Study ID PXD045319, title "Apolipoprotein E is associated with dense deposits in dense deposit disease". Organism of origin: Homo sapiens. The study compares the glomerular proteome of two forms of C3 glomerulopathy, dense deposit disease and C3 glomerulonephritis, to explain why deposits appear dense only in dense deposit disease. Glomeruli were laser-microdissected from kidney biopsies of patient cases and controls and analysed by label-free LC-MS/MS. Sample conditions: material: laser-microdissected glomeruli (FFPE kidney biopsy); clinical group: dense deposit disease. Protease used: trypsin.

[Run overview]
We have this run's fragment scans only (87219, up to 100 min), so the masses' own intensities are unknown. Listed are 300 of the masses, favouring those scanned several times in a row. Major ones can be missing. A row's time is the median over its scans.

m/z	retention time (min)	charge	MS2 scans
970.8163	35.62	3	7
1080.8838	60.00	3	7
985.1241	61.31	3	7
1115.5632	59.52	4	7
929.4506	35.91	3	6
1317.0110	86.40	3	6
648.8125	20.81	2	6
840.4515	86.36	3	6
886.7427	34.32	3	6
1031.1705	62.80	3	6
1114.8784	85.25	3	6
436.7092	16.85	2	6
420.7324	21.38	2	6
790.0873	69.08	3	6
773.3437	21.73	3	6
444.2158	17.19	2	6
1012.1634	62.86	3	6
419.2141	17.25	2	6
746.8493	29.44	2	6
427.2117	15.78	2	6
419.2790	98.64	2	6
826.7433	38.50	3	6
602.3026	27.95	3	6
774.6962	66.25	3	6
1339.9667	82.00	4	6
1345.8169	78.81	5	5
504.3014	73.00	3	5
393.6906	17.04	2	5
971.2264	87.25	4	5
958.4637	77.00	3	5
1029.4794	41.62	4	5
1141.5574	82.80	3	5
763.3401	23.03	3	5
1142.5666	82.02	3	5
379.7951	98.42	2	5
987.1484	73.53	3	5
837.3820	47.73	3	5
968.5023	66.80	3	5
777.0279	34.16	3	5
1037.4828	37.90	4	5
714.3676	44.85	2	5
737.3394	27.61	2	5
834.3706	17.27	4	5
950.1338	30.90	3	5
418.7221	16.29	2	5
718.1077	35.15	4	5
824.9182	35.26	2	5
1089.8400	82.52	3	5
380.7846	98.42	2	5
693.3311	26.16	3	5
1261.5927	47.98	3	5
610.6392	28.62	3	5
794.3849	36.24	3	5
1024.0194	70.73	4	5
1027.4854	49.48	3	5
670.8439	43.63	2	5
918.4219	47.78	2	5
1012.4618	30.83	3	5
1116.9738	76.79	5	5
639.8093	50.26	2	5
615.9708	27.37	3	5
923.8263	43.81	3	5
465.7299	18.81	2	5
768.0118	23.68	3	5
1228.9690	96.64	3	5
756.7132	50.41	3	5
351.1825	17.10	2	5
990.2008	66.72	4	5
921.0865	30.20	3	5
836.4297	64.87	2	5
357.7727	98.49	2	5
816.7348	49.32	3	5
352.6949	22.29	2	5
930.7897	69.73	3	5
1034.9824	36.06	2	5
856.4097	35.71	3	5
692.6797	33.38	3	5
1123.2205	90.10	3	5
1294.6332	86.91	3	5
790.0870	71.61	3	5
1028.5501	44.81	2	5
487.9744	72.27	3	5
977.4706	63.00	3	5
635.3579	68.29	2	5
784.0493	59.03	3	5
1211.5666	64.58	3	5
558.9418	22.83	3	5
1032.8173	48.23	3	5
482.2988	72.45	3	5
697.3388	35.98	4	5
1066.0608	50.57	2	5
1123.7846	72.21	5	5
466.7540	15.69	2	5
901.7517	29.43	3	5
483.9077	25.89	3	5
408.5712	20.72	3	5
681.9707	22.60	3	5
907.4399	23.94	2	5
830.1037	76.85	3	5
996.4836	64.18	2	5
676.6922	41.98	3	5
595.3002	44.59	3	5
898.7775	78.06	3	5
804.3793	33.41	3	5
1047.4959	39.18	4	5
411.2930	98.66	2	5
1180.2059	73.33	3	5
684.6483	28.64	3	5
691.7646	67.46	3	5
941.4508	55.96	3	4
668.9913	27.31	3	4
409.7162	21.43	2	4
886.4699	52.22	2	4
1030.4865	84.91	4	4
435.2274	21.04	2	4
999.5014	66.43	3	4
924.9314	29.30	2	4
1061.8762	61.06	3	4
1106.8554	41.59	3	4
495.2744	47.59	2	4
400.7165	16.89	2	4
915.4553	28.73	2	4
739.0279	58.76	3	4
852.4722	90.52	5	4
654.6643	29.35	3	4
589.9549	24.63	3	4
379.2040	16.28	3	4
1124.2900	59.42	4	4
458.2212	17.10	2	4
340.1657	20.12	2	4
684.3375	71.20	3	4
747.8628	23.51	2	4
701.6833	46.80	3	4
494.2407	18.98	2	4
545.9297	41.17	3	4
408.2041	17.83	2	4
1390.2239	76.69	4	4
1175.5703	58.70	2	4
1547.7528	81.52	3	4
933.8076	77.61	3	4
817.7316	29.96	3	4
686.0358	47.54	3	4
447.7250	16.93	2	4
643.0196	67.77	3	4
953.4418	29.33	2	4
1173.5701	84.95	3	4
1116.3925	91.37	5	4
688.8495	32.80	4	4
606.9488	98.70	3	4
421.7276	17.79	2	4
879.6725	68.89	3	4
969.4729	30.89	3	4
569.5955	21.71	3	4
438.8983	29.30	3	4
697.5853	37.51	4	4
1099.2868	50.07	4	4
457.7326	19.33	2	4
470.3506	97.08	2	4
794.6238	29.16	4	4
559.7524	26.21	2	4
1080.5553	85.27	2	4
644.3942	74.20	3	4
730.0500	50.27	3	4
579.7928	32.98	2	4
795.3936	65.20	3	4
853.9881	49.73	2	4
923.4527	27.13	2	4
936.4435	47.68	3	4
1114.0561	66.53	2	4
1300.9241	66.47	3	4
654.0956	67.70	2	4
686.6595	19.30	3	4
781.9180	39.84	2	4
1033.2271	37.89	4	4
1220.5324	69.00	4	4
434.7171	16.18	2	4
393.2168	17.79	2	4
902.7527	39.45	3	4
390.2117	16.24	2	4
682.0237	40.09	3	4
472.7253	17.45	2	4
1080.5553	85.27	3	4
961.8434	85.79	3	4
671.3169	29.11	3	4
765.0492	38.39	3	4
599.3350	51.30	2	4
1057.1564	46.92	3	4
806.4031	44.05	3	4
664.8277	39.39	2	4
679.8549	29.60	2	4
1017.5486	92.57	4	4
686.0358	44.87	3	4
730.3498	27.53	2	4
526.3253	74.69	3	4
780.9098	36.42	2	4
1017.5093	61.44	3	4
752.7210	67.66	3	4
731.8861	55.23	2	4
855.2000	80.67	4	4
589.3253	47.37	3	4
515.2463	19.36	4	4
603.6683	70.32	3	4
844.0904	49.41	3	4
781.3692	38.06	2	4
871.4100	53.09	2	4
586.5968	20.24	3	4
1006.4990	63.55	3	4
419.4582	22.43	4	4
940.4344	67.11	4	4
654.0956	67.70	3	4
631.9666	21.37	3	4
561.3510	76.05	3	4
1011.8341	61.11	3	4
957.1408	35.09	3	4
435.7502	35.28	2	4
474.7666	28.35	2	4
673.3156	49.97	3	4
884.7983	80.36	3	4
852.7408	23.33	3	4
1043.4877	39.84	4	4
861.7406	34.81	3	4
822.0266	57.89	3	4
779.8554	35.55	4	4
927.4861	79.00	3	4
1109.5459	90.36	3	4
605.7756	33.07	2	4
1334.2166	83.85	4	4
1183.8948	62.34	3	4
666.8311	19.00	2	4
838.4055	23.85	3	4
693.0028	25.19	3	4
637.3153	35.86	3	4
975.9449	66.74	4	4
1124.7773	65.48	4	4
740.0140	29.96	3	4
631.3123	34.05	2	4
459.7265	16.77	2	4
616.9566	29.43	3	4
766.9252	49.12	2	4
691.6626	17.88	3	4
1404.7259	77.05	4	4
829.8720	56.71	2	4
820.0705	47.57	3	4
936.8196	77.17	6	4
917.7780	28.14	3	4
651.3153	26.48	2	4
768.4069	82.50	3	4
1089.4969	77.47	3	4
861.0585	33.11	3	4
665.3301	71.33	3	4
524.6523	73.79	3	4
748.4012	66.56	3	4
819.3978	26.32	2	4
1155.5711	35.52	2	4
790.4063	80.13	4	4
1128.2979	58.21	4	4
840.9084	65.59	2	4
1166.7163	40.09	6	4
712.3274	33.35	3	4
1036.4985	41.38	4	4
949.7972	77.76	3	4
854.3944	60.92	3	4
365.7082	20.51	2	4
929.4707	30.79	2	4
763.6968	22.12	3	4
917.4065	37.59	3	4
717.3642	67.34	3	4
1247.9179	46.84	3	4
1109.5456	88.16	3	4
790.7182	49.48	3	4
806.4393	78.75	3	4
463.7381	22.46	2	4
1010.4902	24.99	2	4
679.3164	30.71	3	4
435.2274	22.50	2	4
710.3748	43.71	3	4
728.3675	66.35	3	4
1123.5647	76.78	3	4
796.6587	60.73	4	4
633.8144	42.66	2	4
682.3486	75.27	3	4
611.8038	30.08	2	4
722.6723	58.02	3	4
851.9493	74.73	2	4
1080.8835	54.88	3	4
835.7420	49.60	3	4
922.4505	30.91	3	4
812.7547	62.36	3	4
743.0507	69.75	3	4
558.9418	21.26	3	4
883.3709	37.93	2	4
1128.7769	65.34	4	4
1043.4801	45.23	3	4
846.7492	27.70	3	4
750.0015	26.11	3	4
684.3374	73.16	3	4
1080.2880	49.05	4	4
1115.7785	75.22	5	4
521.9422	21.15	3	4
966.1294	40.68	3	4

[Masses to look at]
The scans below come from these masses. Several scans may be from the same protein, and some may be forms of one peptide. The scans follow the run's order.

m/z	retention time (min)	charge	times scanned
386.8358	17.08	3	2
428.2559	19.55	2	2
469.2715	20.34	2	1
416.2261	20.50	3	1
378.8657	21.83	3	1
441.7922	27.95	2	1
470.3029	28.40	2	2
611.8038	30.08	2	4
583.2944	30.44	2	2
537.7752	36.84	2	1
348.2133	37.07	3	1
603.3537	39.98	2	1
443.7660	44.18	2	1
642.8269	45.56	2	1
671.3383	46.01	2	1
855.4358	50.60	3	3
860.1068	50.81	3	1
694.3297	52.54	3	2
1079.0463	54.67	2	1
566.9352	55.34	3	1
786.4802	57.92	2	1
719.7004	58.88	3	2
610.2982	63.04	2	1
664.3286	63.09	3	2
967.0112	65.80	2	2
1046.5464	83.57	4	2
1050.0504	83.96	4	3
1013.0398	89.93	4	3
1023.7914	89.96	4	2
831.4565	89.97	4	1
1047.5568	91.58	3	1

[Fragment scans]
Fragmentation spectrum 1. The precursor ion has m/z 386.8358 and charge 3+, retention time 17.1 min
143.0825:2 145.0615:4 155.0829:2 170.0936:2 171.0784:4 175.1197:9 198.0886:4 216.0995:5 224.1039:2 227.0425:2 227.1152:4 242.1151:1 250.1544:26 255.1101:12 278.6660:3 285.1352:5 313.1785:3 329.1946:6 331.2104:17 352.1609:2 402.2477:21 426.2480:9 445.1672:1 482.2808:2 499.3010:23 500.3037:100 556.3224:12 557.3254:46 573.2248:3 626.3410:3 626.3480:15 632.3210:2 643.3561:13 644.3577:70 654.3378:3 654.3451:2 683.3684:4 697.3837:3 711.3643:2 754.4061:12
Matched peaks:
y1 +R	175.1197
y3 +PG	329.1946
y4 +P	426.2480
b2 +FH	285.1352
b3 +C[Carbamidomethyl]	445.1672
b4 +Q	573.2248
Likeliest peptide: FHC[Carbamidomethyl]QC[Carbamidomethyl]PPGR
How sure: 0.90
Other contenders: none found
Source protein: Agrin (AGRN, O00468)
Likely interfering peptide: GASGPAGVR/2 at m/z 386.21, with b3 216.0995, y3 331.2104, y4 402.2477, y5 499.3010, y6 556.3224, y7 643.3561

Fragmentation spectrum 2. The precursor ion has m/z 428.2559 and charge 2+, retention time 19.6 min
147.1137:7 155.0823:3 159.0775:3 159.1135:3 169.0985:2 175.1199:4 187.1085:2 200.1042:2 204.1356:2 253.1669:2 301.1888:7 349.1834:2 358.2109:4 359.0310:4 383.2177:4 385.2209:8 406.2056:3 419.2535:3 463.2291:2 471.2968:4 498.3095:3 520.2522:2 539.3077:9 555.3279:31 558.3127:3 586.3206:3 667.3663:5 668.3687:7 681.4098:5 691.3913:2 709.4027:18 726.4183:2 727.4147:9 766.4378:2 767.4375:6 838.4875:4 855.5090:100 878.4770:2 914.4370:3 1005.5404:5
Matched peaks:
y1 +K	147.1137
y2 +G	204.1356
y3 +P	301.1888
y4 +G	358.2109
y5 +L	471.2968
y6 +D	586.3206
b3 +LRD	385.2209
b4 +L	498.3095
b5 +G	555.3279
b7 +PG	709.4027
y2-NH3	187.1085
b2-NH3	253.1669
b7-H2O	691.3913
a7	681.4098
parent-H2O++	419.2535
parent	855.5090
Likeliest peptide: LRDLGPGK
How sure: 0.99
Other contenders: none found
Source protein: Agrin (AGRN, O00468)
Likely interfering peptide: VSAQQVQGVHAR/3 at m/z 427.23, with y1 175.1199, y3 383.2177, y5 539.3077, y6 667.3663, y7 766.4378

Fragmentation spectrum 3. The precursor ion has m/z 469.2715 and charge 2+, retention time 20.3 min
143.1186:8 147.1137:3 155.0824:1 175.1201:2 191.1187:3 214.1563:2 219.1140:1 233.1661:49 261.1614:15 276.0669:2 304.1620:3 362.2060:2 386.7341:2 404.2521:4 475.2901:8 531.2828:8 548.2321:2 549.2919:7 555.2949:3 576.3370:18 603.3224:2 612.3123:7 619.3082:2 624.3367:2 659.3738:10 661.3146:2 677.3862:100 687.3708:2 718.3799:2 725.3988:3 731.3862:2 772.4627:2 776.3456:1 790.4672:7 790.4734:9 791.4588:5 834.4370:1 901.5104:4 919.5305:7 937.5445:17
Matched peaks: -
Likeliest peptide: no confident match

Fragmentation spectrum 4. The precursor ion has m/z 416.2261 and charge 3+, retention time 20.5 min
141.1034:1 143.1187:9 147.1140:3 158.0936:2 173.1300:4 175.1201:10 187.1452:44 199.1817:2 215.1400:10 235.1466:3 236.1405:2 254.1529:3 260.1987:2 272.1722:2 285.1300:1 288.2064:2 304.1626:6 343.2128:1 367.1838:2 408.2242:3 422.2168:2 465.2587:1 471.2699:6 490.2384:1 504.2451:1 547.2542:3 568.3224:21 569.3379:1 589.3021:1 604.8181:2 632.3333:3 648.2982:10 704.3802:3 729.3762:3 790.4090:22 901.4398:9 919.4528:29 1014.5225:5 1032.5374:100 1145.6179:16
Matched peaks:
y1 +R	175.1201
y2 +E	304.1626
y4 +NE	547.2542
y5 +T	648.2982
y6 +K[Methyl]	790.4090
y7 +E	919.4528
y8 +I	1032.5374
y9 +L	1145.6179
b2 +TL	215.1400
y1-NH3	158.0936
y7-H2O	901.4398
y8-H2O	1014.5225
a2	187.1452
Likeliest peptide: TLIEK[Methyl]TNEER
How sure: 0.90
Other contenders: none found
Source protein: Clusterin (CLU, P10909)

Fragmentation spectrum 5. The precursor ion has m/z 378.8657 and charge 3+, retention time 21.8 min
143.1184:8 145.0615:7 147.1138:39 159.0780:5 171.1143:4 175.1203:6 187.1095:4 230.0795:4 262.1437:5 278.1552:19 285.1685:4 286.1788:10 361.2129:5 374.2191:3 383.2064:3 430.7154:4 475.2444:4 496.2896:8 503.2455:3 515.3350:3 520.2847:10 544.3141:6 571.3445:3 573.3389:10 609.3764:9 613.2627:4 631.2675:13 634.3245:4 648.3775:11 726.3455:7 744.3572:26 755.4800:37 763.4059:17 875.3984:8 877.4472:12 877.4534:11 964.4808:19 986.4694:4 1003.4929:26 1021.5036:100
Matched peaks:
y1 +K	147.1138
y2 +M	278.1552
y4 +EI	520.2847
y5 +K	648.3775
y6 +D	763.4059
y7 +N	877.4472
y8 +S	964.4808
y9 +G	1021.5036
b2 +LG	171.1143
b7	744.3572
y7-NH3++	430.7154
y9-H2O	1003.4929
b7-H2O	726.3455
a2	143.1184
internal GS	145.0615
internal ND	230.0795
Likeliest peptide: LGSNDKEIMK
How sure: 0.99
Other contenders: none found
Source protein: Tubulointerstitial nephritis antigen-like (TINAGL1, Q9GZM7)

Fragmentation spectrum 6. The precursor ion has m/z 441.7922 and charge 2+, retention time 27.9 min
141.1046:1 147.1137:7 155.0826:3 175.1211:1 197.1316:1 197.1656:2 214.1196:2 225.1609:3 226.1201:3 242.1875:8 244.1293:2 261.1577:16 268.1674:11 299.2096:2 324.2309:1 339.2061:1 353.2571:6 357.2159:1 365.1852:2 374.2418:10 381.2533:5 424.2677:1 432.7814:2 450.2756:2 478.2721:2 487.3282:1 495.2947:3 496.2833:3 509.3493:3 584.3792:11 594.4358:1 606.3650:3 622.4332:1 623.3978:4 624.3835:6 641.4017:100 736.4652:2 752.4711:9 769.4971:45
Matched peaks:
y1 +K	147.1137
y2 +N	261.1577
y3 +L	374.2418
y4 +L	487.3282
y5 +P	584.3792
y6 +G	641.4017
y7 +K	769.4971
b2 +LK	242.1875
b3 +G	299.2096
b5 +PL	509.3493
b6 +L	622.4332
y2-NH3	244.1293
y3-NH3	357.2159
y7-NH3	752.4711
b2-NH3	225.1609
a6	594.4358
internal GP	155.0826
internal GPL	268.1674
internal PLL	324.2309
internal GPLL	381.2533
Likeliest peptide: LKGPLLNK
How sure: 0.99
Other contenders: none found
Source protein: Complement C3 (C3, P01024)

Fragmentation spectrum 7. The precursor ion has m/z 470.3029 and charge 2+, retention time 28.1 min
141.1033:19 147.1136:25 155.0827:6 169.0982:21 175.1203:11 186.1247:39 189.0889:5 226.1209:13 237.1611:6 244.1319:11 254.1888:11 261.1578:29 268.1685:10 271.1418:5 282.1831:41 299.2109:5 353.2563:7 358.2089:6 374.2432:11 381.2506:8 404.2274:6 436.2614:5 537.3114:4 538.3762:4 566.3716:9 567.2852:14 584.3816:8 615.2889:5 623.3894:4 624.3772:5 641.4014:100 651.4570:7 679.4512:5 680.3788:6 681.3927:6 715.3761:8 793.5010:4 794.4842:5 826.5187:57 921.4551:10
Against scan 6, this peptide measures about 57.02 Da heavier. The peaks in common include that scan's y1, y2, y3, y5 and y6. Moved by the same mass: that scan's b2 to 299.2109, b5 to 566.3716, b6 to 679.4512, y7 to 826.5187.
Matched peaks:
y1 +K	147.1136
y2 +N	261.1578
y3 +L	374.2432
y5 +PL	584.3816
y6 +G	641.4014
y7 +K[Carbamidomethyl]	826.5187
b2 +LK[Carbamidomethyl]	299.2109
b5 +GPL	566.3716
b6 +L	679.4512
b7 +N	793.5010
y2-NH3	244.1319
y6-NH3	624.3772
b2-NH3	282.1831
b4-NH3	436.2614
a5	538.3762
a6	651.4570
internal GP	155.0827
internal GPL	268.1685
internal GPLL	381.2506
Likeliest peptide: LK[Carbamidomethyl]GPLLNK
How sure: 0.85
Other contenders: none found
Source protein: Complement C3 (C3, P01024)

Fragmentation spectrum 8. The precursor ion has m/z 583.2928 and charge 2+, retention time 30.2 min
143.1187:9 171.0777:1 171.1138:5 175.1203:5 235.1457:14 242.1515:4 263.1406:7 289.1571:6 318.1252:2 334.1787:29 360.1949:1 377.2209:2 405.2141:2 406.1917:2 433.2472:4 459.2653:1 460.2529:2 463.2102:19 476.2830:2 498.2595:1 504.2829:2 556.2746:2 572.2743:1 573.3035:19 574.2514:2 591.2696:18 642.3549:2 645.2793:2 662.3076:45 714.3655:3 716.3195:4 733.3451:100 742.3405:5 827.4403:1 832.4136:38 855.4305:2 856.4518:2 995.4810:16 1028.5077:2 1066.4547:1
Matched peaks:
y1 +R	175.1203
y3 +AC[Carbamidomethyl]	406.1917
y4 +G	463.2102
y5 +Q	591.2696
y6 +A	662.3076
y7 +A	733.3451
y8 +V	832.4136
y9 +Y	995.4810
b2 +GL	171.1138
b3 +Y	334.1787
b4 +V	433.2472
b5 +A	504.2829
y2-NH3	318.1252
y6-NH3	645.2793
y7-NH3	716.3195
a2	143.1187
internal YV-CO	235.1457
internal VAA	242.1515
internal YV	263.1406
internal YVAA	405.2141
Likeliest peptide: GLYVAAQGAC[Carbamidomethyl]R
How sure: 0.99
Other contenders: none found
Source protein: Agrin (AGRN, O00468)

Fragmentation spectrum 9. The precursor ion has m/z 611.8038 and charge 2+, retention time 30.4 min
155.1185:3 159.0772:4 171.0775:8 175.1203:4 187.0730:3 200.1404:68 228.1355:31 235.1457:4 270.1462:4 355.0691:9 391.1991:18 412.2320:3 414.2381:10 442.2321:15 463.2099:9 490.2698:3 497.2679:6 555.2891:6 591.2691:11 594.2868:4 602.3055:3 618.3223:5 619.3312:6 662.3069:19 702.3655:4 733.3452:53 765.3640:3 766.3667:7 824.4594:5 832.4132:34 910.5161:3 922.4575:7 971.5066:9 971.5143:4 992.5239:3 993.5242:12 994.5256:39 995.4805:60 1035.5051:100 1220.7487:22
Against scan 8, the neutral mass is about 57.02 Da heavier. The peaks in common include scan 8's y1, y4, y5, y6, y7, y8 and y9. Shifted by that mass: scan 8's b2 to 228.1355, b3 to 391.1991, b4 to 490.2698.
Matched peaks:
y1 +R	175.1203
y4 +GAC[Carbamidomethyl]	463.2099
y5 +Q	591.2691
y6 +A	662.3069
y7 +A	733.3452
y8 +V	832.4132
y9 +Y	995.4805
b2 +[Carbamidomethyl]-GL	228.1355
b3 +Y	391.1991
b4 +V	490.2698
a2	200.1404
Likeliest peptide: [Carbamidomethyl]-GLYVAAQGAC[Carbamidomethyl]R
How sure: 0.65
Other contenders: none found
Source protein: Agrin (AGRN, O00468), if the peptide is right

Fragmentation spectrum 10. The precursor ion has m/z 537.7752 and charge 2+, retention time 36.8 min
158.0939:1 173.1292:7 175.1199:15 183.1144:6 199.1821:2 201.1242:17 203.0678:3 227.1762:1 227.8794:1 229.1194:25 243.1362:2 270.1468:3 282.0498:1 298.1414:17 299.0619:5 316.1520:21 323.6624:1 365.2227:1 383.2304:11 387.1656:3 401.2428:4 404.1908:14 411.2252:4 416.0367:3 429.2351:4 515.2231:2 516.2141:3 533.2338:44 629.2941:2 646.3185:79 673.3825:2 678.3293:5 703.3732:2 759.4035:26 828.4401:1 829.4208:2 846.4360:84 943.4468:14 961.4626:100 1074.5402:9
Matched peaks:
y1 +R	175.1199
y3 +ND	404.1908
y4 +E	533.2338
y5 +L	646.3185
y5++	323.6624
y6 +L	759.4035
y7 +S	846.4360
y8 +D	961.4626
b2 +ID	229.1194
b3 +S	316.1520
b4 +L	429.2351
y1-NH3	158.0939
y3-NH3	387.1656
y4-H2O	515.2231
y5-NH3	629.2941
y8-H2O	943.4468
b3-H2O	298.1414
b4-H2O	411.2252
a2	201.1242
a4	401.2428
internal LL-CO	199.1821
internal DS	203.0678
internal LL	227.1762
internal LE	243.1362
Likeliest peptide: IDSLLENDR
How sure: 0.99
Other contenders: none found
Source protein: Clusterin (CLU, P10909)

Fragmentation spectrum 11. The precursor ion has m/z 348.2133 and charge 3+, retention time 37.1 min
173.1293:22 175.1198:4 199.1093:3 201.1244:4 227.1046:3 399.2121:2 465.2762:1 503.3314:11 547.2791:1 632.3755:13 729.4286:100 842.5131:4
Matched peaks:
y1 +R	175.1198
y4 +SLK	503.3314
y5 +E	632.3755
y6 +P	729.4286
y7 +L	842.5131
y8++ +S	465.2762
b2 +IS	201.1244
a2	173.1293
internal PE-CO	199.1093
internal PE	227.1046
Likeliest peptide: ISLPESLKR
How sure: 0.99
Other contenders: none found
Source protein: Complement C3 (C3, P01024)

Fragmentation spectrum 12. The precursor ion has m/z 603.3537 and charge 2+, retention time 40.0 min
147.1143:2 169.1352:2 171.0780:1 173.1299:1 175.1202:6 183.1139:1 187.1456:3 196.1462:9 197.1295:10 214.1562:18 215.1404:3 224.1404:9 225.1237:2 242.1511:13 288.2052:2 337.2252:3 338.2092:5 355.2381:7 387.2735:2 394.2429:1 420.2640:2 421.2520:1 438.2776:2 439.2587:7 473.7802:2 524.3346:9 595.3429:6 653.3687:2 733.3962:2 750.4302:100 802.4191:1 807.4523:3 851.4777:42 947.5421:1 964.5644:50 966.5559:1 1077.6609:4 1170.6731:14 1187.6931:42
Matched peaks:
y1 +R	175.1202
y2 +L	288.2052
y3 +V	387.2735
y4 +H	524.3346
y6 +PE	750.4302
y7 +T	851.4777
y8 +L	964.5644
b2 +QL	242.1511
b3 +L	355.2381
y6-NH3	733.3962
y8-NH3	947.5421
y8-H2O++	473.7802
b2-H2O	224.1404
b2-NH3	225.1237
b3-H2O	337.2252
b3-NH3	338.2092
b4-H2O	438.2776
b4-NH3	439.2587
b7-NH3	802.4191
a2	214.1562
internal LT-CO	187.1456
internal LT-H2O	197.1295
internal LT	215.1404
Likeliest peptide: QLLTPEHVLR
How sure: 0.99
Other contenders: none found
Source protein: Agrin (AGRN, O00468)

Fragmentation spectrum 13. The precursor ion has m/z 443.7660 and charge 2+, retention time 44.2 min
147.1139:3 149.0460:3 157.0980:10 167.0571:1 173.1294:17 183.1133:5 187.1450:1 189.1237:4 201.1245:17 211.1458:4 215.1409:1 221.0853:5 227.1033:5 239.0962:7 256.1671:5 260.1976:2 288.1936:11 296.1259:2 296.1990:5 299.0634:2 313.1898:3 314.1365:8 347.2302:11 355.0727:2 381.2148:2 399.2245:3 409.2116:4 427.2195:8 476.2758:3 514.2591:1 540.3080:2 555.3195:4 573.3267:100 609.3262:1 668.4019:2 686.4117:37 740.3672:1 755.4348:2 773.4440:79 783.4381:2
Compared with scan 11, the neutral mass is about 156.10 Da lighter. The peaks in common include that scan's b2. Shifted by that mass: that scan's y4 to 347.2302 (y3 here), y5 to 476.2758 (y4 here), y6 to 573.3267 (y5 here), y7 to 686.4117 (y6 here).
Matched peaks:
y1 +K	147.1139
y2 +L	260.1976
y3 +S	347.2302
y4 +E	476.2758
y5 +P	573.3267
y6 +L	686.4117
y7 +S	773.4440
b2 +IS	201.1245
b5 +LPE	540.3080
y5-H2O	555.3195
y6-H2O	668.4019
y7-H2O	755.4348
b2-H2O	183.1133
b3-H2O	296.1990
b6-H2O	609.3262
a2	173.1294
internal LP	211.1458
internal PE	227.1033
internal PES-H2O	296.1259
internal PES	314.1365
internal SLPE	427.2195
Likeliest peptide: ISLPESLK
How sure: 0.99
Other contenders: none found
Source protein: Complement C3 (C3, P01024) (or a close relative)

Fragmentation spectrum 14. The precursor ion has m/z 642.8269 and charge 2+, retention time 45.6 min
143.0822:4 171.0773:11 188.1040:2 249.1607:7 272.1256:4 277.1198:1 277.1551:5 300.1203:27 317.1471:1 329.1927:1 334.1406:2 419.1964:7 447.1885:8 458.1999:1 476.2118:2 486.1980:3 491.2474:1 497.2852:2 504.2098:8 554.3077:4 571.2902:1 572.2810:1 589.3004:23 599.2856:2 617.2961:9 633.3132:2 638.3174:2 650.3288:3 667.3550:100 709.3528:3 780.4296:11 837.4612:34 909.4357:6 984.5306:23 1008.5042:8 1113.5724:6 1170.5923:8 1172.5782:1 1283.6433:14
Matched peaks:
y5	491.2474
y6 +F	638.3174
y7 +A	709.3528
y9 +EA	909.4357
y10 +V	1008.5042
b2 +LY	277.1551
a2	249.1607
Likeliest peptide: LYVEAAFAGESK
How sure: 0.90
Other contenders: none found
Source protein: Neprilysin (MME, P08473)

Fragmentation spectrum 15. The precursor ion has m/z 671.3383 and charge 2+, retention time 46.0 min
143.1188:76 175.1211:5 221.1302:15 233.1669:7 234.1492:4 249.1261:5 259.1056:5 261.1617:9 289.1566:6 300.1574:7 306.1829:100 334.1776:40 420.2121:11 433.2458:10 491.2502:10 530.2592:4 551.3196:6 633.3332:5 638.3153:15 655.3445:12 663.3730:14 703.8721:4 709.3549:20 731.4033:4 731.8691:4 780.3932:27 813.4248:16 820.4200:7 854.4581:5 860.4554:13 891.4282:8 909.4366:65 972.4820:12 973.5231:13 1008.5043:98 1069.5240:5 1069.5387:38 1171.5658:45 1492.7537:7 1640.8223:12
Compared with scan 14, the neutral mass is about 57.02 Da heavier. Recurring here: that scan's y5, y6, y7, y9 and y10. Moved by the same mass: scan 14's b2 to 334.1776.
Matched peaks:
y2 +SK	234.1492
y4 +GE	420.2121
y5 +A	491.2502
y6 +F	638.3153
y7 +A	709.3549
y8 +A	780.3932
y9 +E	909.4366
y10 +V	1008.5043
y11 +Y	1171.5658
b2 +[Carbamidomethyl]-LY	334.1776
b3 +V	433.2458
b5 +EA	633.3332
y9-H2O	891.4282
a1	143.1188
a2	306.1829
internal VEA	300.1574
Likeliest peptide: [Carbamidomethyl]-LYVEAAFAGESK
How sure: 0.80
Other contenders: none found
Source protein: Neprilysin (MME, P08473), if the peptide is right

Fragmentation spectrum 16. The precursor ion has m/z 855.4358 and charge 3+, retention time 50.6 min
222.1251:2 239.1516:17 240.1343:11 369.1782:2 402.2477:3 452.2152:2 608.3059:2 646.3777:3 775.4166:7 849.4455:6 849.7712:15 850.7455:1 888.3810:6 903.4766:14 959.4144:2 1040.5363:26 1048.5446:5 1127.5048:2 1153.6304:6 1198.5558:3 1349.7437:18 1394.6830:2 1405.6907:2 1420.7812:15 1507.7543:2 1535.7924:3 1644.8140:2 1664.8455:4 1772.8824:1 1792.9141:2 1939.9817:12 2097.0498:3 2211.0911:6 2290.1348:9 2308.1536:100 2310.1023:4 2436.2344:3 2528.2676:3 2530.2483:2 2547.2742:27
Matched peaks:
y4	402.2477
y6 +MI	646.3777
y7 +E	775.4166
y8 +Q	903.4766
y9 +H	1040.5363
y10 +I	1153.6304
y12 +PV	1349.7437
y13 +A	1420.7812
y15 +ED	1664.8455
y16 +Q	1792.9141
y17 +F	1939.9817
y19++ +GV	1048.5446
y20 +D	2211.0911
y21 +P	2308.1536
y22 +K	2436.2344
y21-H2O	2290.1348
b2-H2O	239.1516
b2-NH3	240.1343
b4-NH3	452.2152
b6-NH3	608.3059
b10-NH3	1127.5048
b11-NH3	1198.5558
b14-NH3	1507.7543
b15-NH3	1644.8140
b16-NH3	1772.8824
parent-H2O+++	849.4455
parent-NH3+++	849.7712
internal PDGV	369.1782
Likeliest peptide: QKPDGVFQEDAPVIHQEMIGGLR
How sure: 0.99
Other contenders: none found
Source protein: Complement C3 (C3, P01024)

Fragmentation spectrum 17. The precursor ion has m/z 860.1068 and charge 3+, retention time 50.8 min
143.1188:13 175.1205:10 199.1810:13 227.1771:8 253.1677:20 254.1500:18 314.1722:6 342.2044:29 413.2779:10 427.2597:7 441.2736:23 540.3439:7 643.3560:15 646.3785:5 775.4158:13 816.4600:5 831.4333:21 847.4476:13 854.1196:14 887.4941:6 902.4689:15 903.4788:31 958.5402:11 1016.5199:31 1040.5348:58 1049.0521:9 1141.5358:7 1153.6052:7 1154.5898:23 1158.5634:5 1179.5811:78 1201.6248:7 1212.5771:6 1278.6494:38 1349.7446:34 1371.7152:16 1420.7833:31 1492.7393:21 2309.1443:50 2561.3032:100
Matched peaks:
y1 +R	175.1205
y6	646.3785
y7 +E	775.4158
y8 +Q	903.4788
y9 +H	1040.5348
y10 +I	1153.6052
y12 +PV	1349.7446
y13 +A	1420.7833
y21++	1154.5898
b10	1158.5634
b16++	902.4689
b2-H2O	253.1677
b2-NH3	254.1500
b10-NH3	1141.5358
b11-NH3	1212.5771
parent-H2O+++	854.1196
Likeliest peptide: QK[Methyl]PDGVFQEDAPVIHQEMIGGLR
How sure: 0.40
Other contenders: none found
Source protein: Complement C3 (C3, P01024), if the peptide is right

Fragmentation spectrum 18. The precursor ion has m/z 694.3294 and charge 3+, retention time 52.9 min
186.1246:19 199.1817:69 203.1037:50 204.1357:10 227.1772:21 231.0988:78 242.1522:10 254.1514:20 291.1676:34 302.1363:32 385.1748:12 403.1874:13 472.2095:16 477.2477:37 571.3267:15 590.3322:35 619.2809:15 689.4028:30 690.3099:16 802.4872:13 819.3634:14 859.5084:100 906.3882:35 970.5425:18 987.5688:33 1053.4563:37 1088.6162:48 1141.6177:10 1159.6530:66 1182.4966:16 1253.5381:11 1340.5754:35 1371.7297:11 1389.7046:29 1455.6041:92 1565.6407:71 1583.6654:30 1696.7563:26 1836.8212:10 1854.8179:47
Matched peaks:
y3 +HC[Carbamidomethyl]R	472.2095
y4 +F	619.2809
y5 +A	690.3099
y6 +E	819.3634
y7 +S	906.3882
y8 +F	1053.4563
y9 +E	1182.4966
y10 +A	1253.5381
y11 +S	1340.5754
y12 +N[Deamidated]	1455.6041
y13 +Q	1583.6654
y14 +L	1696.7563
y16 +GT	1854.8179
b2 +II	227.1772
y13-H2O	1565.6407
y16-H2O	1836.8212
a2	199.1817
internal LQ	242.1522
Likeliest peptide: IIGTLQN[Deamidated]SAEFSEAFHC[Carbamidomethyl]R
How sure: 0.95
Other contenders: none found
Source protein: Neprilysin (MME, P08473)

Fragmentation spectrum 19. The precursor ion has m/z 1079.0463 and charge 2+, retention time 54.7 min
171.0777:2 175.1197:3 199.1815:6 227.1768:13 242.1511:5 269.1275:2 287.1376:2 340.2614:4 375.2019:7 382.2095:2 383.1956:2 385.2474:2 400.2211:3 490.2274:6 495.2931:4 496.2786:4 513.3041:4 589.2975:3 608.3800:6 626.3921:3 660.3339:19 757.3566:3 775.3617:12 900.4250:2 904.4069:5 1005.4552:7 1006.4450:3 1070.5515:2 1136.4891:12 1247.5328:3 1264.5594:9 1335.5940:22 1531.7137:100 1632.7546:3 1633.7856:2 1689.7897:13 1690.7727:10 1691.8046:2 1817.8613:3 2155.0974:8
Matched peaks:
y1 +R	175.1197
y3 +AE	375.2019
y4 +D	490.2274
y5 +V	589.2975
y6 +A	660.3339
y7 +D	775.3617
y8 +E	904.4069
y9 +T	1005.4552
y10 +M	1136.4891
y11 +Q	1264.5594
y12 +A	1335.5940
y14 +PV	1531.7137
y15 +T	1632.7546
y16 +G	1689.7897
y17 +Q	1817.8613
b2 +IL	227.1768
b3 +L	340.2614
b6 +QGT	626.3921
y2-NH3	287.1376
y7-H2O	757.3566
y11-NH3	1247.5328
y17-H2O++	900.4250
b6-H2O	608.3800
a2	199.1815
parent-NH3++	1070.5515
internal LQ	242.1511
internal LQGT	400.2211
Likeliest peptide: ILLQGTPVAQMTEDAVDAER
How sure: 0.99
Other contenders: none found
Source protein: Complement C3 (C3, P01024)

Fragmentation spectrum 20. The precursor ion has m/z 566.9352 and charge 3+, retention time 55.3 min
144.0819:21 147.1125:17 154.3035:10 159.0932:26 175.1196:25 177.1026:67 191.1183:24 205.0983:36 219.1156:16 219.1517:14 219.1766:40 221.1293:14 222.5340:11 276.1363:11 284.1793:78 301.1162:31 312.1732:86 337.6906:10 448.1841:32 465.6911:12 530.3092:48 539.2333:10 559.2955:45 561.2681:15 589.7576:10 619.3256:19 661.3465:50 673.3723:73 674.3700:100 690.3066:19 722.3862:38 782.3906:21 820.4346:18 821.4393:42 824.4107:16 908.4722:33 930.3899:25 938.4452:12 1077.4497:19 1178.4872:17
Matched peaks:
y1 +R	175.1196
y4 +NLQ	530.3092
y5 +M	661.3465
y6 +Y	824.4107
y7 +N	938.4452
b3 +[Carbamidomethyl]-AGD	301.1162
b4 +F	448.1841
b5 +L	561.2681
b6 +E	690.3066
Likeliest peptide: [Carbamidomethyl]-AGDFLEANYMNLQR
How sure: 0.70
Other contenders: none found
Source protein: Complement C3 (C3, P01024), if the peptide is right

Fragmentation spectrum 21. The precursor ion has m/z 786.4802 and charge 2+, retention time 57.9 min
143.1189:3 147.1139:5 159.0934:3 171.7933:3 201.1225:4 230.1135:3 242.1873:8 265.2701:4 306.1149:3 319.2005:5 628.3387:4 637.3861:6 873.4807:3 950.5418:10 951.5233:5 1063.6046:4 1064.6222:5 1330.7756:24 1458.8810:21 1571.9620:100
Relative to scan 6, the neutral mass is about 689.38 Da heavier. Recurring here: scan 6's b2 and y1. Shifted by that mass: that scan's y2 to 950.5418 (y8 here), y3 to 1063.6046 (y9 here), y6 to 1330.7756 (y12 here), y7 to 1458.8810 (y13 here).
Matched peaks:
y1 +K	147.1139
y3 +TA	319.2005
y8	950.5418
y9 +L	1063.6046
y11++ +PL	637.3861
y12 +G	1330.7756
y13 +K	1458.8810
b2 +LK	242.1873
y2-NH3	201.1225
parent	1571.9620
Likeliest peptide: LKGPLLNK[Formyl]FLTTAK
How sure: 0.80
Other contenders: none found
Source protein: Complement C3 (C3, P01024), if the peptide is right

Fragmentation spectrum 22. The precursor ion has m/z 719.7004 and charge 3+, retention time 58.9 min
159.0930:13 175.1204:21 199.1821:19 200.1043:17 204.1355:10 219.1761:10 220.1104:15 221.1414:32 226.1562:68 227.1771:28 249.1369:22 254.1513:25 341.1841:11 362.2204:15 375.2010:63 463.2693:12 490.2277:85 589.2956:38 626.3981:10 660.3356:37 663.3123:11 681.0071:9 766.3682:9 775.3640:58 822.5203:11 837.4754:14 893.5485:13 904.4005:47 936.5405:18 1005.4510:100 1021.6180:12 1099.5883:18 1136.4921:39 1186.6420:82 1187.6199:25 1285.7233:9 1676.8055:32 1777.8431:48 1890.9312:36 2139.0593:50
Same neutral mass as scan 19, in a different charge state, but 4 min later. The peaks in common include that scan's y3, y4, y5, y6, y7, y8, y9 and y10.
Matched peaks:
y1 +R	175.1204
y3 +AE	375.2010
y4 +D	490.2277
y5 +V	589.2956
y6 +A	660.3356
y7 +D	775.3640
y8 +E	904.4005
y9 +T	1005.4510
y10 +M	1136.4921
y14++	766.3682
b2 +IL	227.1771
b6	626.3981
b8 +PV	822.5203
b9 +A	893.5485
b10 +Q	1021.6180
a2	199.1821
internal AQ	200.1043
Likeliest peptide: ILLQGTPVAQMTEDAVDAER
How sure: 0.99
Other contenders: none found
Source protein: Complement C3 (C3, P01024)

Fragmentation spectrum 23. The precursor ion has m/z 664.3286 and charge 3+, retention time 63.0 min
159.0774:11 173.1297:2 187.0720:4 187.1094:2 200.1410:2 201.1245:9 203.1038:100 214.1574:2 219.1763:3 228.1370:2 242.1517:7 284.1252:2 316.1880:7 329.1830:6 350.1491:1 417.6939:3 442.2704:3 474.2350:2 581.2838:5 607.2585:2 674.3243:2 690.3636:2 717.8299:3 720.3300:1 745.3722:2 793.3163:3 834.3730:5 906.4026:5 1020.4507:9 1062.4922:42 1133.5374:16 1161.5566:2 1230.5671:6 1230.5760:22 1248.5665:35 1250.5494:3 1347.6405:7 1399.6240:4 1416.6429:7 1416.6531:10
Matched peaks:
y2 +PS	203.1038
y3 +L	316.1880
b2 +DA	187.0720
b3 +P	284.1252
b7	793.3163
b8 +L	906.4026
b9 +N	1020.4507
b10 +L	1133.5374
b11 +D	1248.5665
b12 +V	1347.6405
b12++	674.3243
b13++ +S	717.8299
b11-H2O	1230.5671
b13-H2O	1416.6429
a2	159.0774
internal SL-CO	173.1297
internal VS	187.1094
internal LN-CO	200.1410
internal SL	201.1245
internal LQ-CO	214.1574
internal LN	228.1370
internal LQ	242.1517
internal SLQ	329.1830
internal PDH	350.1491
internal SLQL	442.2704
Likeliest peptide: DAPDHQELNLDVSLQLPS
How sure: 0.99
Other contenders: none found
Source protein: Complement C3 (C3, P01024)

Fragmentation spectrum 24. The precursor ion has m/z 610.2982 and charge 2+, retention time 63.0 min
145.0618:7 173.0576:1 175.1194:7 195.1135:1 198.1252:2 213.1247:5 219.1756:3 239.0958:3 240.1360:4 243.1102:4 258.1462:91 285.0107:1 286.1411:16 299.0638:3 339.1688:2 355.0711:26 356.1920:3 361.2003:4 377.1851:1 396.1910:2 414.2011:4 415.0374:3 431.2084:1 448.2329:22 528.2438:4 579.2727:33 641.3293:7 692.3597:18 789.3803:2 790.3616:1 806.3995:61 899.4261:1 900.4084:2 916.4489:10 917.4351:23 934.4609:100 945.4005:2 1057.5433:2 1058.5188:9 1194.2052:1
Matched peaks:
y1 +R	175.1194
y2 +W	361.2003
y3 +S	448.2329
y4 +M	579.2727
y5 +L	692.3597
y6 +N	806.3995
y7 +Q	934.4609
b1 +[Carbamidomethyl]-D	173.0576
b2 +L	286.1411
b3 +Q	414.2011
b4 +N	528.2438
b5 +L	641.3293
y3-NH3	431.2084
y6-NH3	789.3803
y7-H2O	916.4489
y7-NH3	917.4351
b3-H2O	396.1910
a1	145.0618
a2	258.1462
internal QN	243.1102
internal LQN	356.1920
Likeliest peptide: [Carbamidomethyl]-DLQNLMSWR
How sure: 0.85
Other contenders: none found
Source protein: Neprilysin (MME, P08473)

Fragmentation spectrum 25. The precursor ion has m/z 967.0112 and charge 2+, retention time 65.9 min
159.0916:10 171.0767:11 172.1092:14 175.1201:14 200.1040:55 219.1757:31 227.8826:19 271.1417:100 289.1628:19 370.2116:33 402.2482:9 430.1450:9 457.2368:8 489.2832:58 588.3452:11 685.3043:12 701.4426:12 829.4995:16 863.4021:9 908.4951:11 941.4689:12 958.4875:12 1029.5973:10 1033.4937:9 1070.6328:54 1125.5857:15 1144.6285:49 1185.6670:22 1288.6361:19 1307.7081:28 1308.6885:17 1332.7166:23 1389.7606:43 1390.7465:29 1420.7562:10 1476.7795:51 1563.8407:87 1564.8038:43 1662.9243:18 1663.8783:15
Matched peaks:
y1 +R	175.1201
y3 +GG	289.1628
y4 +L	402.2482
y5 +S	489.2832
y6 +V	588.3452
y7 +L	701.4426
y8 +Q	829.4995
y11 +GAI	1070.6328
y12 +D	1185.6670
y13 +F	1332.7166
y14 +G	1389.7606
y15 +S	1476.7795
y16 +S	1563.8407
y17 +V	1662.9243
b2 +[Carbamidomethyl]-AA	200.1040
b3 +A	271.1417
b4 +V	370.2116
b5 +S	457.2368
b9	863.4021
a2	172.1092
parent-NH3++	958.4875
Likeliest peptide: [Carbamidomethyl]-AAAVSSGFDGAIQLVSLGGR
How sure: 0.70
Other contenders: none found
Source protein: Agrin (AGRN, O00468), if the peptide is right

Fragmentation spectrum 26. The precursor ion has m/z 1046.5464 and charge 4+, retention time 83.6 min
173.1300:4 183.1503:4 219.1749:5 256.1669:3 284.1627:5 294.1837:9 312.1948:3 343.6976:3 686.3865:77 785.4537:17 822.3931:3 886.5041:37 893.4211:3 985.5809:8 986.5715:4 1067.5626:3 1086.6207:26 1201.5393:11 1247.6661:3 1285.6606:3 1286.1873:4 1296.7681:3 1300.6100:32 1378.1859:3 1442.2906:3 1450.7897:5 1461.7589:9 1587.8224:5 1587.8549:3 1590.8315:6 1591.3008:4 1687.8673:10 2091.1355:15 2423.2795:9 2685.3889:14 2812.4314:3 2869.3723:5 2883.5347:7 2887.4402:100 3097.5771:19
Matched peaks:
y6	686.3865
y6++	343.6976
y7 +V	785.4537
y8 +T	886.5041
y9 +V	985.5809
y10 +T	1086.6207
y12 +PI	1296.7681
y27++	1442.2906
b12	1201.5393
b13 +V	1300.6100
b24	2423.2795
b26 +FD	2685.3889
b28 +SD	2887.4402
b30 +PI	3097.5771
b3-H2O	284.1627
b27-NH3++	1378.1859
b31-NH3++	1591.3008
a2	173.1300
internal PIT-H2O	294.1837
internal PIT	312.1948
Likeliest peptide: VTTVASHTSDSDVPSGVTEVVVK[Methyl]LFDSDPITVTVPVEVSR
How sure: 0.30
Other contenders: VTTVASHTSDSDVPSGVTE[Methyl]VVVKLFDSDPITVTVPVEVSR (confidence 0.05)
Source protein: Clusterin (CLU, P10909), if the peptide is right

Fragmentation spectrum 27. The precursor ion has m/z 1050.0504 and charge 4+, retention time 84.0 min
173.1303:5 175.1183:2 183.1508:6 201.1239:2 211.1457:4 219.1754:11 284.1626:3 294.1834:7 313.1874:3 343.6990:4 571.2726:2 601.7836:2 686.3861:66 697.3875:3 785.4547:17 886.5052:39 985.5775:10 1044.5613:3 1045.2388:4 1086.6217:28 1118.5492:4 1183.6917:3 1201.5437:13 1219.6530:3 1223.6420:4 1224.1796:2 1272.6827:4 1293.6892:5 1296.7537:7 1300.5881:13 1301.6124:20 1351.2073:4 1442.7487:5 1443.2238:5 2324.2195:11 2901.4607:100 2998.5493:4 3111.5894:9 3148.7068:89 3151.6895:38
Matched peaks:
y1 +R	175.1183
y6	686.3861
y6++	343.6990
y7 +V	785.4547
y8 +T	886.5052
y9 +V	985.5775
y10 +T	1086.6217
y12 +PI	1296.7537
b2 +VT	201.1239
b12	1201.5437
b13 +V	1300.5881
b23	2324.2195
b28	2901.4607
b29 +P	2998.5493
b30 +I	3111.5894
y13-H2O++	697.3875
b3-H2O	284.1626
a2	173.1303
internal PI-CO	183.1508
internal PI	211.1457
Likeliest peptide: VTTVASHTSDSDVPSGVTE[Methyl]VVVK[Methyl]LFDSDPITVTVPVEVSR
How sure: 0.15
Other contenders: VTTVASHTSDSDVPSGVTEVVVK[Methyl]LFD[Methyl]SDPITVTVPVEVSR (confidence 0.10); VTTVASHTSDSDVPSGVTEVVVK[Methyl]LFDSD[Methyl]PITVTVPVEVSR (confidence 0.10)
Source protein: Clusterin (CLU, P10909), if the peptide is right

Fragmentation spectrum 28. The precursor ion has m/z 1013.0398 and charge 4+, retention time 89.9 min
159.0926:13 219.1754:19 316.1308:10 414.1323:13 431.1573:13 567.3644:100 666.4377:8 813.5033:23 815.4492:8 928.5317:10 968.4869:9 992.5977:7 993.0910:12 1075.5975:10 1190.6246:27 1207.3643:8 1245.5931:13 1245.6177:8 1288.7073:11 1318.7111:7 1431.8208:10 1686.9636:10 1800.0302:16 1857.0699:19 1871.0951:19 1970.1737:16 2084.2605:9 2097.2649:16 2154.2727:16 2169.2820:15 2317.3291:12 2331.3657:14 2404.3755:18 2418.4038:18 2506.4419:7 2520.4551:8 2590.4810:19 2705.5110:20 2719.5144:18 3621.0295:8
Matched peaks:
y5	567.3644
y6 +V	666.4377
y7 +F	813.5033
y8 +D	928.5317
y9 +F	1075.5975
y10 +D	1190.6246
y11 +K	1318.7111
y12 +L	1431.8208
y16	1857.0699
y17 +L	1970.1737
y19 +AL	2154.2727
y20 +Y	2317.3291
y21 +S	2404.3755
y24 +EAT	2705.5110
b2 +WE	316.1308
b3 +D	431.1573
b8	968.4869
b10 +YN	1245.5931
immonium W	159.0926
Likeliest peptide: WEDPGK[Methyl]QLYNVEATSYALLALLQLKDFDFVPPVVR
How sure: 0.80
Other contenders: none found
Source protein: Complement C3 (C3, P01024), if the peptide is right

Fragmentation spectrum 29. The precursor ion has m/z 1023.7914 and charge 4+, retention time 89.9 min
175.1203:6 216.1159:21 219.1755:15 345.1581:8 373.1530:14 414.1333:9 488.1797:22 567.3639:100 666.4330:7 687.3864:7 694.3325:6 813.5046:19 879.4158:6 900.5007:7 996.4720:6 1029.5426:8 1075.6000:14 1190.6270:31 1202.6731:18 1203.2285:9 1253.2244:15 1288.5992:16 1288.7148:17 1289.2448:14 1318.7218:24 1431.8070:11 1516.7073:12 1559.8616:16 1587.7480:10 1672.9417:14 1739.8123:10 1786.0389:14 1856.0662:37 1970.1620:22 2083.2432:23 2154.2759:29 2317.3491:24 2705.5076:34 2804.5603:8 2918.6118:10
Matched peaks:
y1 +R	175.1203
y5	567.3639
y6 +V	666.4330
y7 +F	813.5046
y9 +FD	1075.6000
y10 +D	1190.6270
y11 +K	1318.7218
y12 +L	1431.8070
y13 +Q	1559.8616
y14 +L	1672.9417
y15 +L	1786.0389
y17 +LA	1970.1620
y18 +L	2083.2432
y19 +A	2154.2759
y20 +Y	2317.3491
y22++ +TS	1253.2244
y24 +EA	2705.5076
y25 +V	2804.5603
y26 +N	2918.6118
b2 +[Carbamidomethyl]-WE	373.1530
b3 +D	488.1797
b10	1288.5992
b11++ +V	694.3325
b12 +E	1516.7073
b13 +A	1587.7480
b15-H2O++	879.4158
b17-H2O++	996.4720
a1	216.1159
a2	345.1581
internal PGKQLY	687.3864
Likeliest peptide: [Carbamidomethyl]-WEDPGKQLYNVEATSYALLALLQLKDFDFVPPVVR
How sure: 0.65
Other contenders: WE[Carbamidomethyl]DPGKQLYNVEATSYALLALLQLKDFDFVPPVVR (confidence 0.05)
Source protein: Complement C3 (C3, P01024), if the peptide is right

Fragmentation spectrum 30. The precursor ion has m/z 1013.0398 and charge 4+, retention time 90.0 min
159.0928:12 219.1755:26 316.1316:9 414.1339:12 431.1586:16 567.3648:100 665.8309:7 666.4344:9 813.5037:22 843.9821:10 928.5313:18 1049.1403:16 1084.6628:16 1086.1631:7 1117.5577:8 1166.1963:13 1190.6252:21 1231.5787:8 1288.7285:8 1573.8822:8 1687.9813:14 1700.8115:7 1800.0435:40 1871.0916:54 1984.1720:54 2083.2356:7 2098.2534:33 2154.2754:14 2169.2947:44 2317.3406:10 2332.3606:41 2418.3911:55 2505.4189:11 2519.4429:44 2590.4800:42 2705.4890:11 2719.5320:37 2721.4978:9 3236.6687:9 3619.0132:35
Matched peaks:
y5	567.3648
y6 +V	666.4344
y7 +F	813.5037
y8 +D	928.5313
y10 +DF	1190.6252
y13 +QLK[Methyl]	1573.8822
y14++ +L	843.9821
y15 +L	1800.0435
y16 +A	1871.0916
y17 +L	1984.1720
y18++ +L	1049.1403
y19++ +A	1084.6628
y21 +SY	2418.3911
y22 +T	2519.4429
y23 +A	2590.4800
y24 +E	2719.5320
y32	3619.0132
b2 +WE	316.1316
b3 +D	431.1586
b10	1231.5787
b11++ +V	665.8309
b28	3236.6687
b15-H2O	1700.8115
immonium W	159.0928
Likeliest peptide: WEDPGKQLYNVEATSYALLALLQLK[Methyl]DFDFVPPVVR
How sure: 0.85
Other contenders: none found
Source protein: Complement C3 (C3, P01024)

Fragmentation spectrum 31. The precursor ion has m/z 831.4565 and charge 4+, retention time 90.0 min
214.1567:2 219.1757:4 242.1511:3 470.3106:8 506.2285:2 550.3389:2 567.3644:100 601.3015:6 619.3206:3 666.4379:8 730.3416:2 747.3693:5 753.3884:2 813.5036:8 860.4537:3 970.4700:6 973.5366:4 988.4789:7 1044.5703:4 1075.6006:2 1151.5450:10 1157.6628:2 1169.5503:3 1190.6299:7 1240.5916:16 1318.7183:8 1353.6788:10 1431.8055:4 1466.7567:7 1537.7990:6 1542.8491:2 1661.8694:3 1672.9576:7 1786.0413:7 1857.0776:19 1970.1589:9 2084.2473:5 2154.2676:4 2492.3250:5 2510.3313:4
Compared with scan 30, the neutral mass is about 726.33 Da lighter. Recurring here: that scan's y5, y6, y7 and y10. Shifted by that mass: scan 30's b28 to 2510.3313 (b22 here).
Matched peaks:
y4	470.3106
y5 +P	567.3644
y6 +V	666.4379
y7 +F	813.5036
y9 +FD	1075.6006
y10 +D	1190.6299
y11 +K	1318.7183
y12 +L	1431.8055
y14 +LQ	1672.9576
y15 +L	1786.0413
y16 +A	1857.0776
y17 +L	1970.1589
y19 +AL	2154.2676
y26+++	973.5366
b2 +QL	242.1511
b6	747.3693
b10	1169.5503
b11 +A	1240.5916
b12 +L	1353.6788
b13 +L	1466.7567
b14 +A	1537.7990
b22	2510.3313
y5-NH3	550.3389
y13-NH3	1542.8491
b5-NH3	601.3015
b6-NH3	730.3416
b9-H2O	988.4789
b10-H2O	1151.5450
b22-H2O	2492.3250
a2	214.1567
internal YNVE	506.2285
Likeliest peptide: QLYNVEATSYALLALLQLKDFDFVPPVVR
How sure: 0.99
Other contenders: none found
Source protein: Complement C3 (C3, P01024)

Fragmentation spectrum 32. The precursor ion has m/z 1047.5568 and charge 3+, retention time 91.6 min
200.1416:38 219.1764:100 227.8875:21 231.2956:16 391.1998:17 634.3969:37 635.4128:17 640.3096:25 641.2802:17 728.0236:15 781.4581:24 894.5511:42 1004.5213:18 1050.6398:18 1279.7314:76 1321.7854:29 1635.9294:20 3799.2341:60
Matched peaks:
y5	634.3969
y6 +F	781.4581
y7 +L	894.5511
y8 +K[Formyl]	1050.6398
y10 +TQ	1279.7314
y13 +QDI	1635.9294
b2 +AK	200.1416
b11++	640.3096
internal PEDVAE	641.2802
Likeliest peptide: AKFYPEDVAEELIQDITQK[Formyl]LFFLQVK
How sure: 0.40
Other contenders: none found
Source protein: Ezrin (EZR, P15311), if the peptide is right

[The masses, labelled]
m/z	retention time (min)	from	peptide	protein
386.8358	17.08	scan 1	FHC[Carbamidomethyl]QC[Carbamidomethyl]PPGR	AGRN
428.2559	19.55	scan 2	LRDLGPGK	AGRN
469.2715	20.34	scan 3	unknown	-
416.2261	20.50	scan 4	TLIEK[Methyl]TNEER	CLU
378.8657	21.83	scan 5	LGSNDKEIMK	TINAGL1
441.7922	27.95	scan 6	LKGPLLNK	C3
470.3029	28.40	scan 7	LK[Carbamidomethyl]GPLLNK	C3
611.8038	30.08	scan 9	[Carbamidomethyl]-GLYVAAQGAC[Carbamidomethyl]R (uncertain)	AGRN, if the peptide is right
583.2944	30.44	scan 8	GLYVAAQGAC[Carbamidomethyl]R	AGRN
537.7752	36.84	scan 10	IDSLLENDR	CLU
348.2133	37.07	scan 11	ISLPESLKR	C3
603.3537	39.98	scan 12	QLLTPEHVLR	AGRN
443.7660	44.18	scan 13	ISLPESLK	C3 (or a close relative)
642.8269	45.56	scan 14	LYVEAAFAGESK	MME
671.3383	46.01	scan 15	[Carbamidomethyl]-LYVEAAFAGESK (uncertain)	MME, if the peptide is right
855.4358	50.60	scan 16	QKPDGVFQEDAPVIHQEMIGGLR	C3
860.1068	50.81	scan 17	QK[Methyl]PDGVFQEDAPVIHQEMIGGLR (only a guess)	C3, if the peptide is right
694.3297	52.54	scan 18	IIGTLQN[Deamidated]SAEFSEAFHC[Carbamidomethyl]R	MME
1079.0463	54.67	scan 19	ILLQGTPVAQMTEDAVDAER	C3
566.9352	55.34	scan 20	[Carbamidomethyl]-AGDFLEANYMNLQR (uncertain)	C3, if the peptide is right
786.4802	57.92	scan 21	LKGPLLNK[Formyl]FLTTAK (uncertain)	C3, if the peptide is right
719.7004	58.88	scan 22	ILLQGTPVAQMTEDAVDAER	C3
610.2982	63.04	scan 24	[Carbamidomethyl]-DLQNLMSWR	MME
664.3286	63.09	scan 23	DAPDHQELNLDVSLQLPS	C3
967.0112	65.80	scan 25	[Carbamidomethyl]-AAAVSSGFDGAIQLVSLGGR (uncertain)	AGRN, if the peptide is right
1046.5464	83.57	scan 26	VTTVASHTSDSDVPSGVTEVVVK[Methyl]LFDSDPITVTVPVEVSR (only a guess)	CLU, if the peptide is right
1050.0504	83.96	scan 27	VTTVASHTSDSDVPSGVTE[Methyl]VVVK[Methyl]LFDSDPITVTVPVEVSR (only a guess)	CLU, if the peptide is right
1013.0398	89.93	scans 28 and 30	WEDPGKQLYNVEATSYALLALLQLK[Methyl]DFDFVPPVVR	C3
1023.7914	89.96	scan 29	[Carbamidomethyl]-WEDPGKQLYNVEATSYALLALLQLKDFDFVPPVVR (uncertain)	C3, if the peptide is right
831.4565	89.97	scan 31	QLYNVEATSYALLALLQLKDFDFVPPVVR	C3
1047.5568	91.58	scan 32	AKFYPEDVAEELIQDITQK[Formyl]LFFLQVK (only a guess)	EZR, if the peptide is right

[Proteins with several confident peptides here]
- Scans 1, 2, 8 and 12: 4 peptides of Agrin (AGRN, O00468). These scans cover residues 741-751, 1191-1198, 1572-1580 and 1801-1810 of its 2068 residues. Scans 9 and 25 may belong here too.
- Scans 4 and 10: 2 peptides of Clusterin (CLU, P10909). These scans cover residues 58-67 and 159-167 of its 449 residues. Scans 26 and 27 may belong here too.
- Scans 6, 7, 11, 13, 16, 19, 22, 23, 30 and 31: 8 peptides of Complement C3 (C3, P01024). These scans cover residues 282-290, 980-999, 1112-1134, 1202-1209, 1220-1254 and 1285-1302 of its 1663 residues. 1 of the peptides could also come from a close relative. Scans 17, 20, 21, 28 and 29 may belong here too.
- Scans 14, 18 and 24: 3 peptides of Neprilysin (MME, P08473). These scans cover residues 366-374, 426-437 and 719-736 of its 750 residues. Scan 15 may belong here too.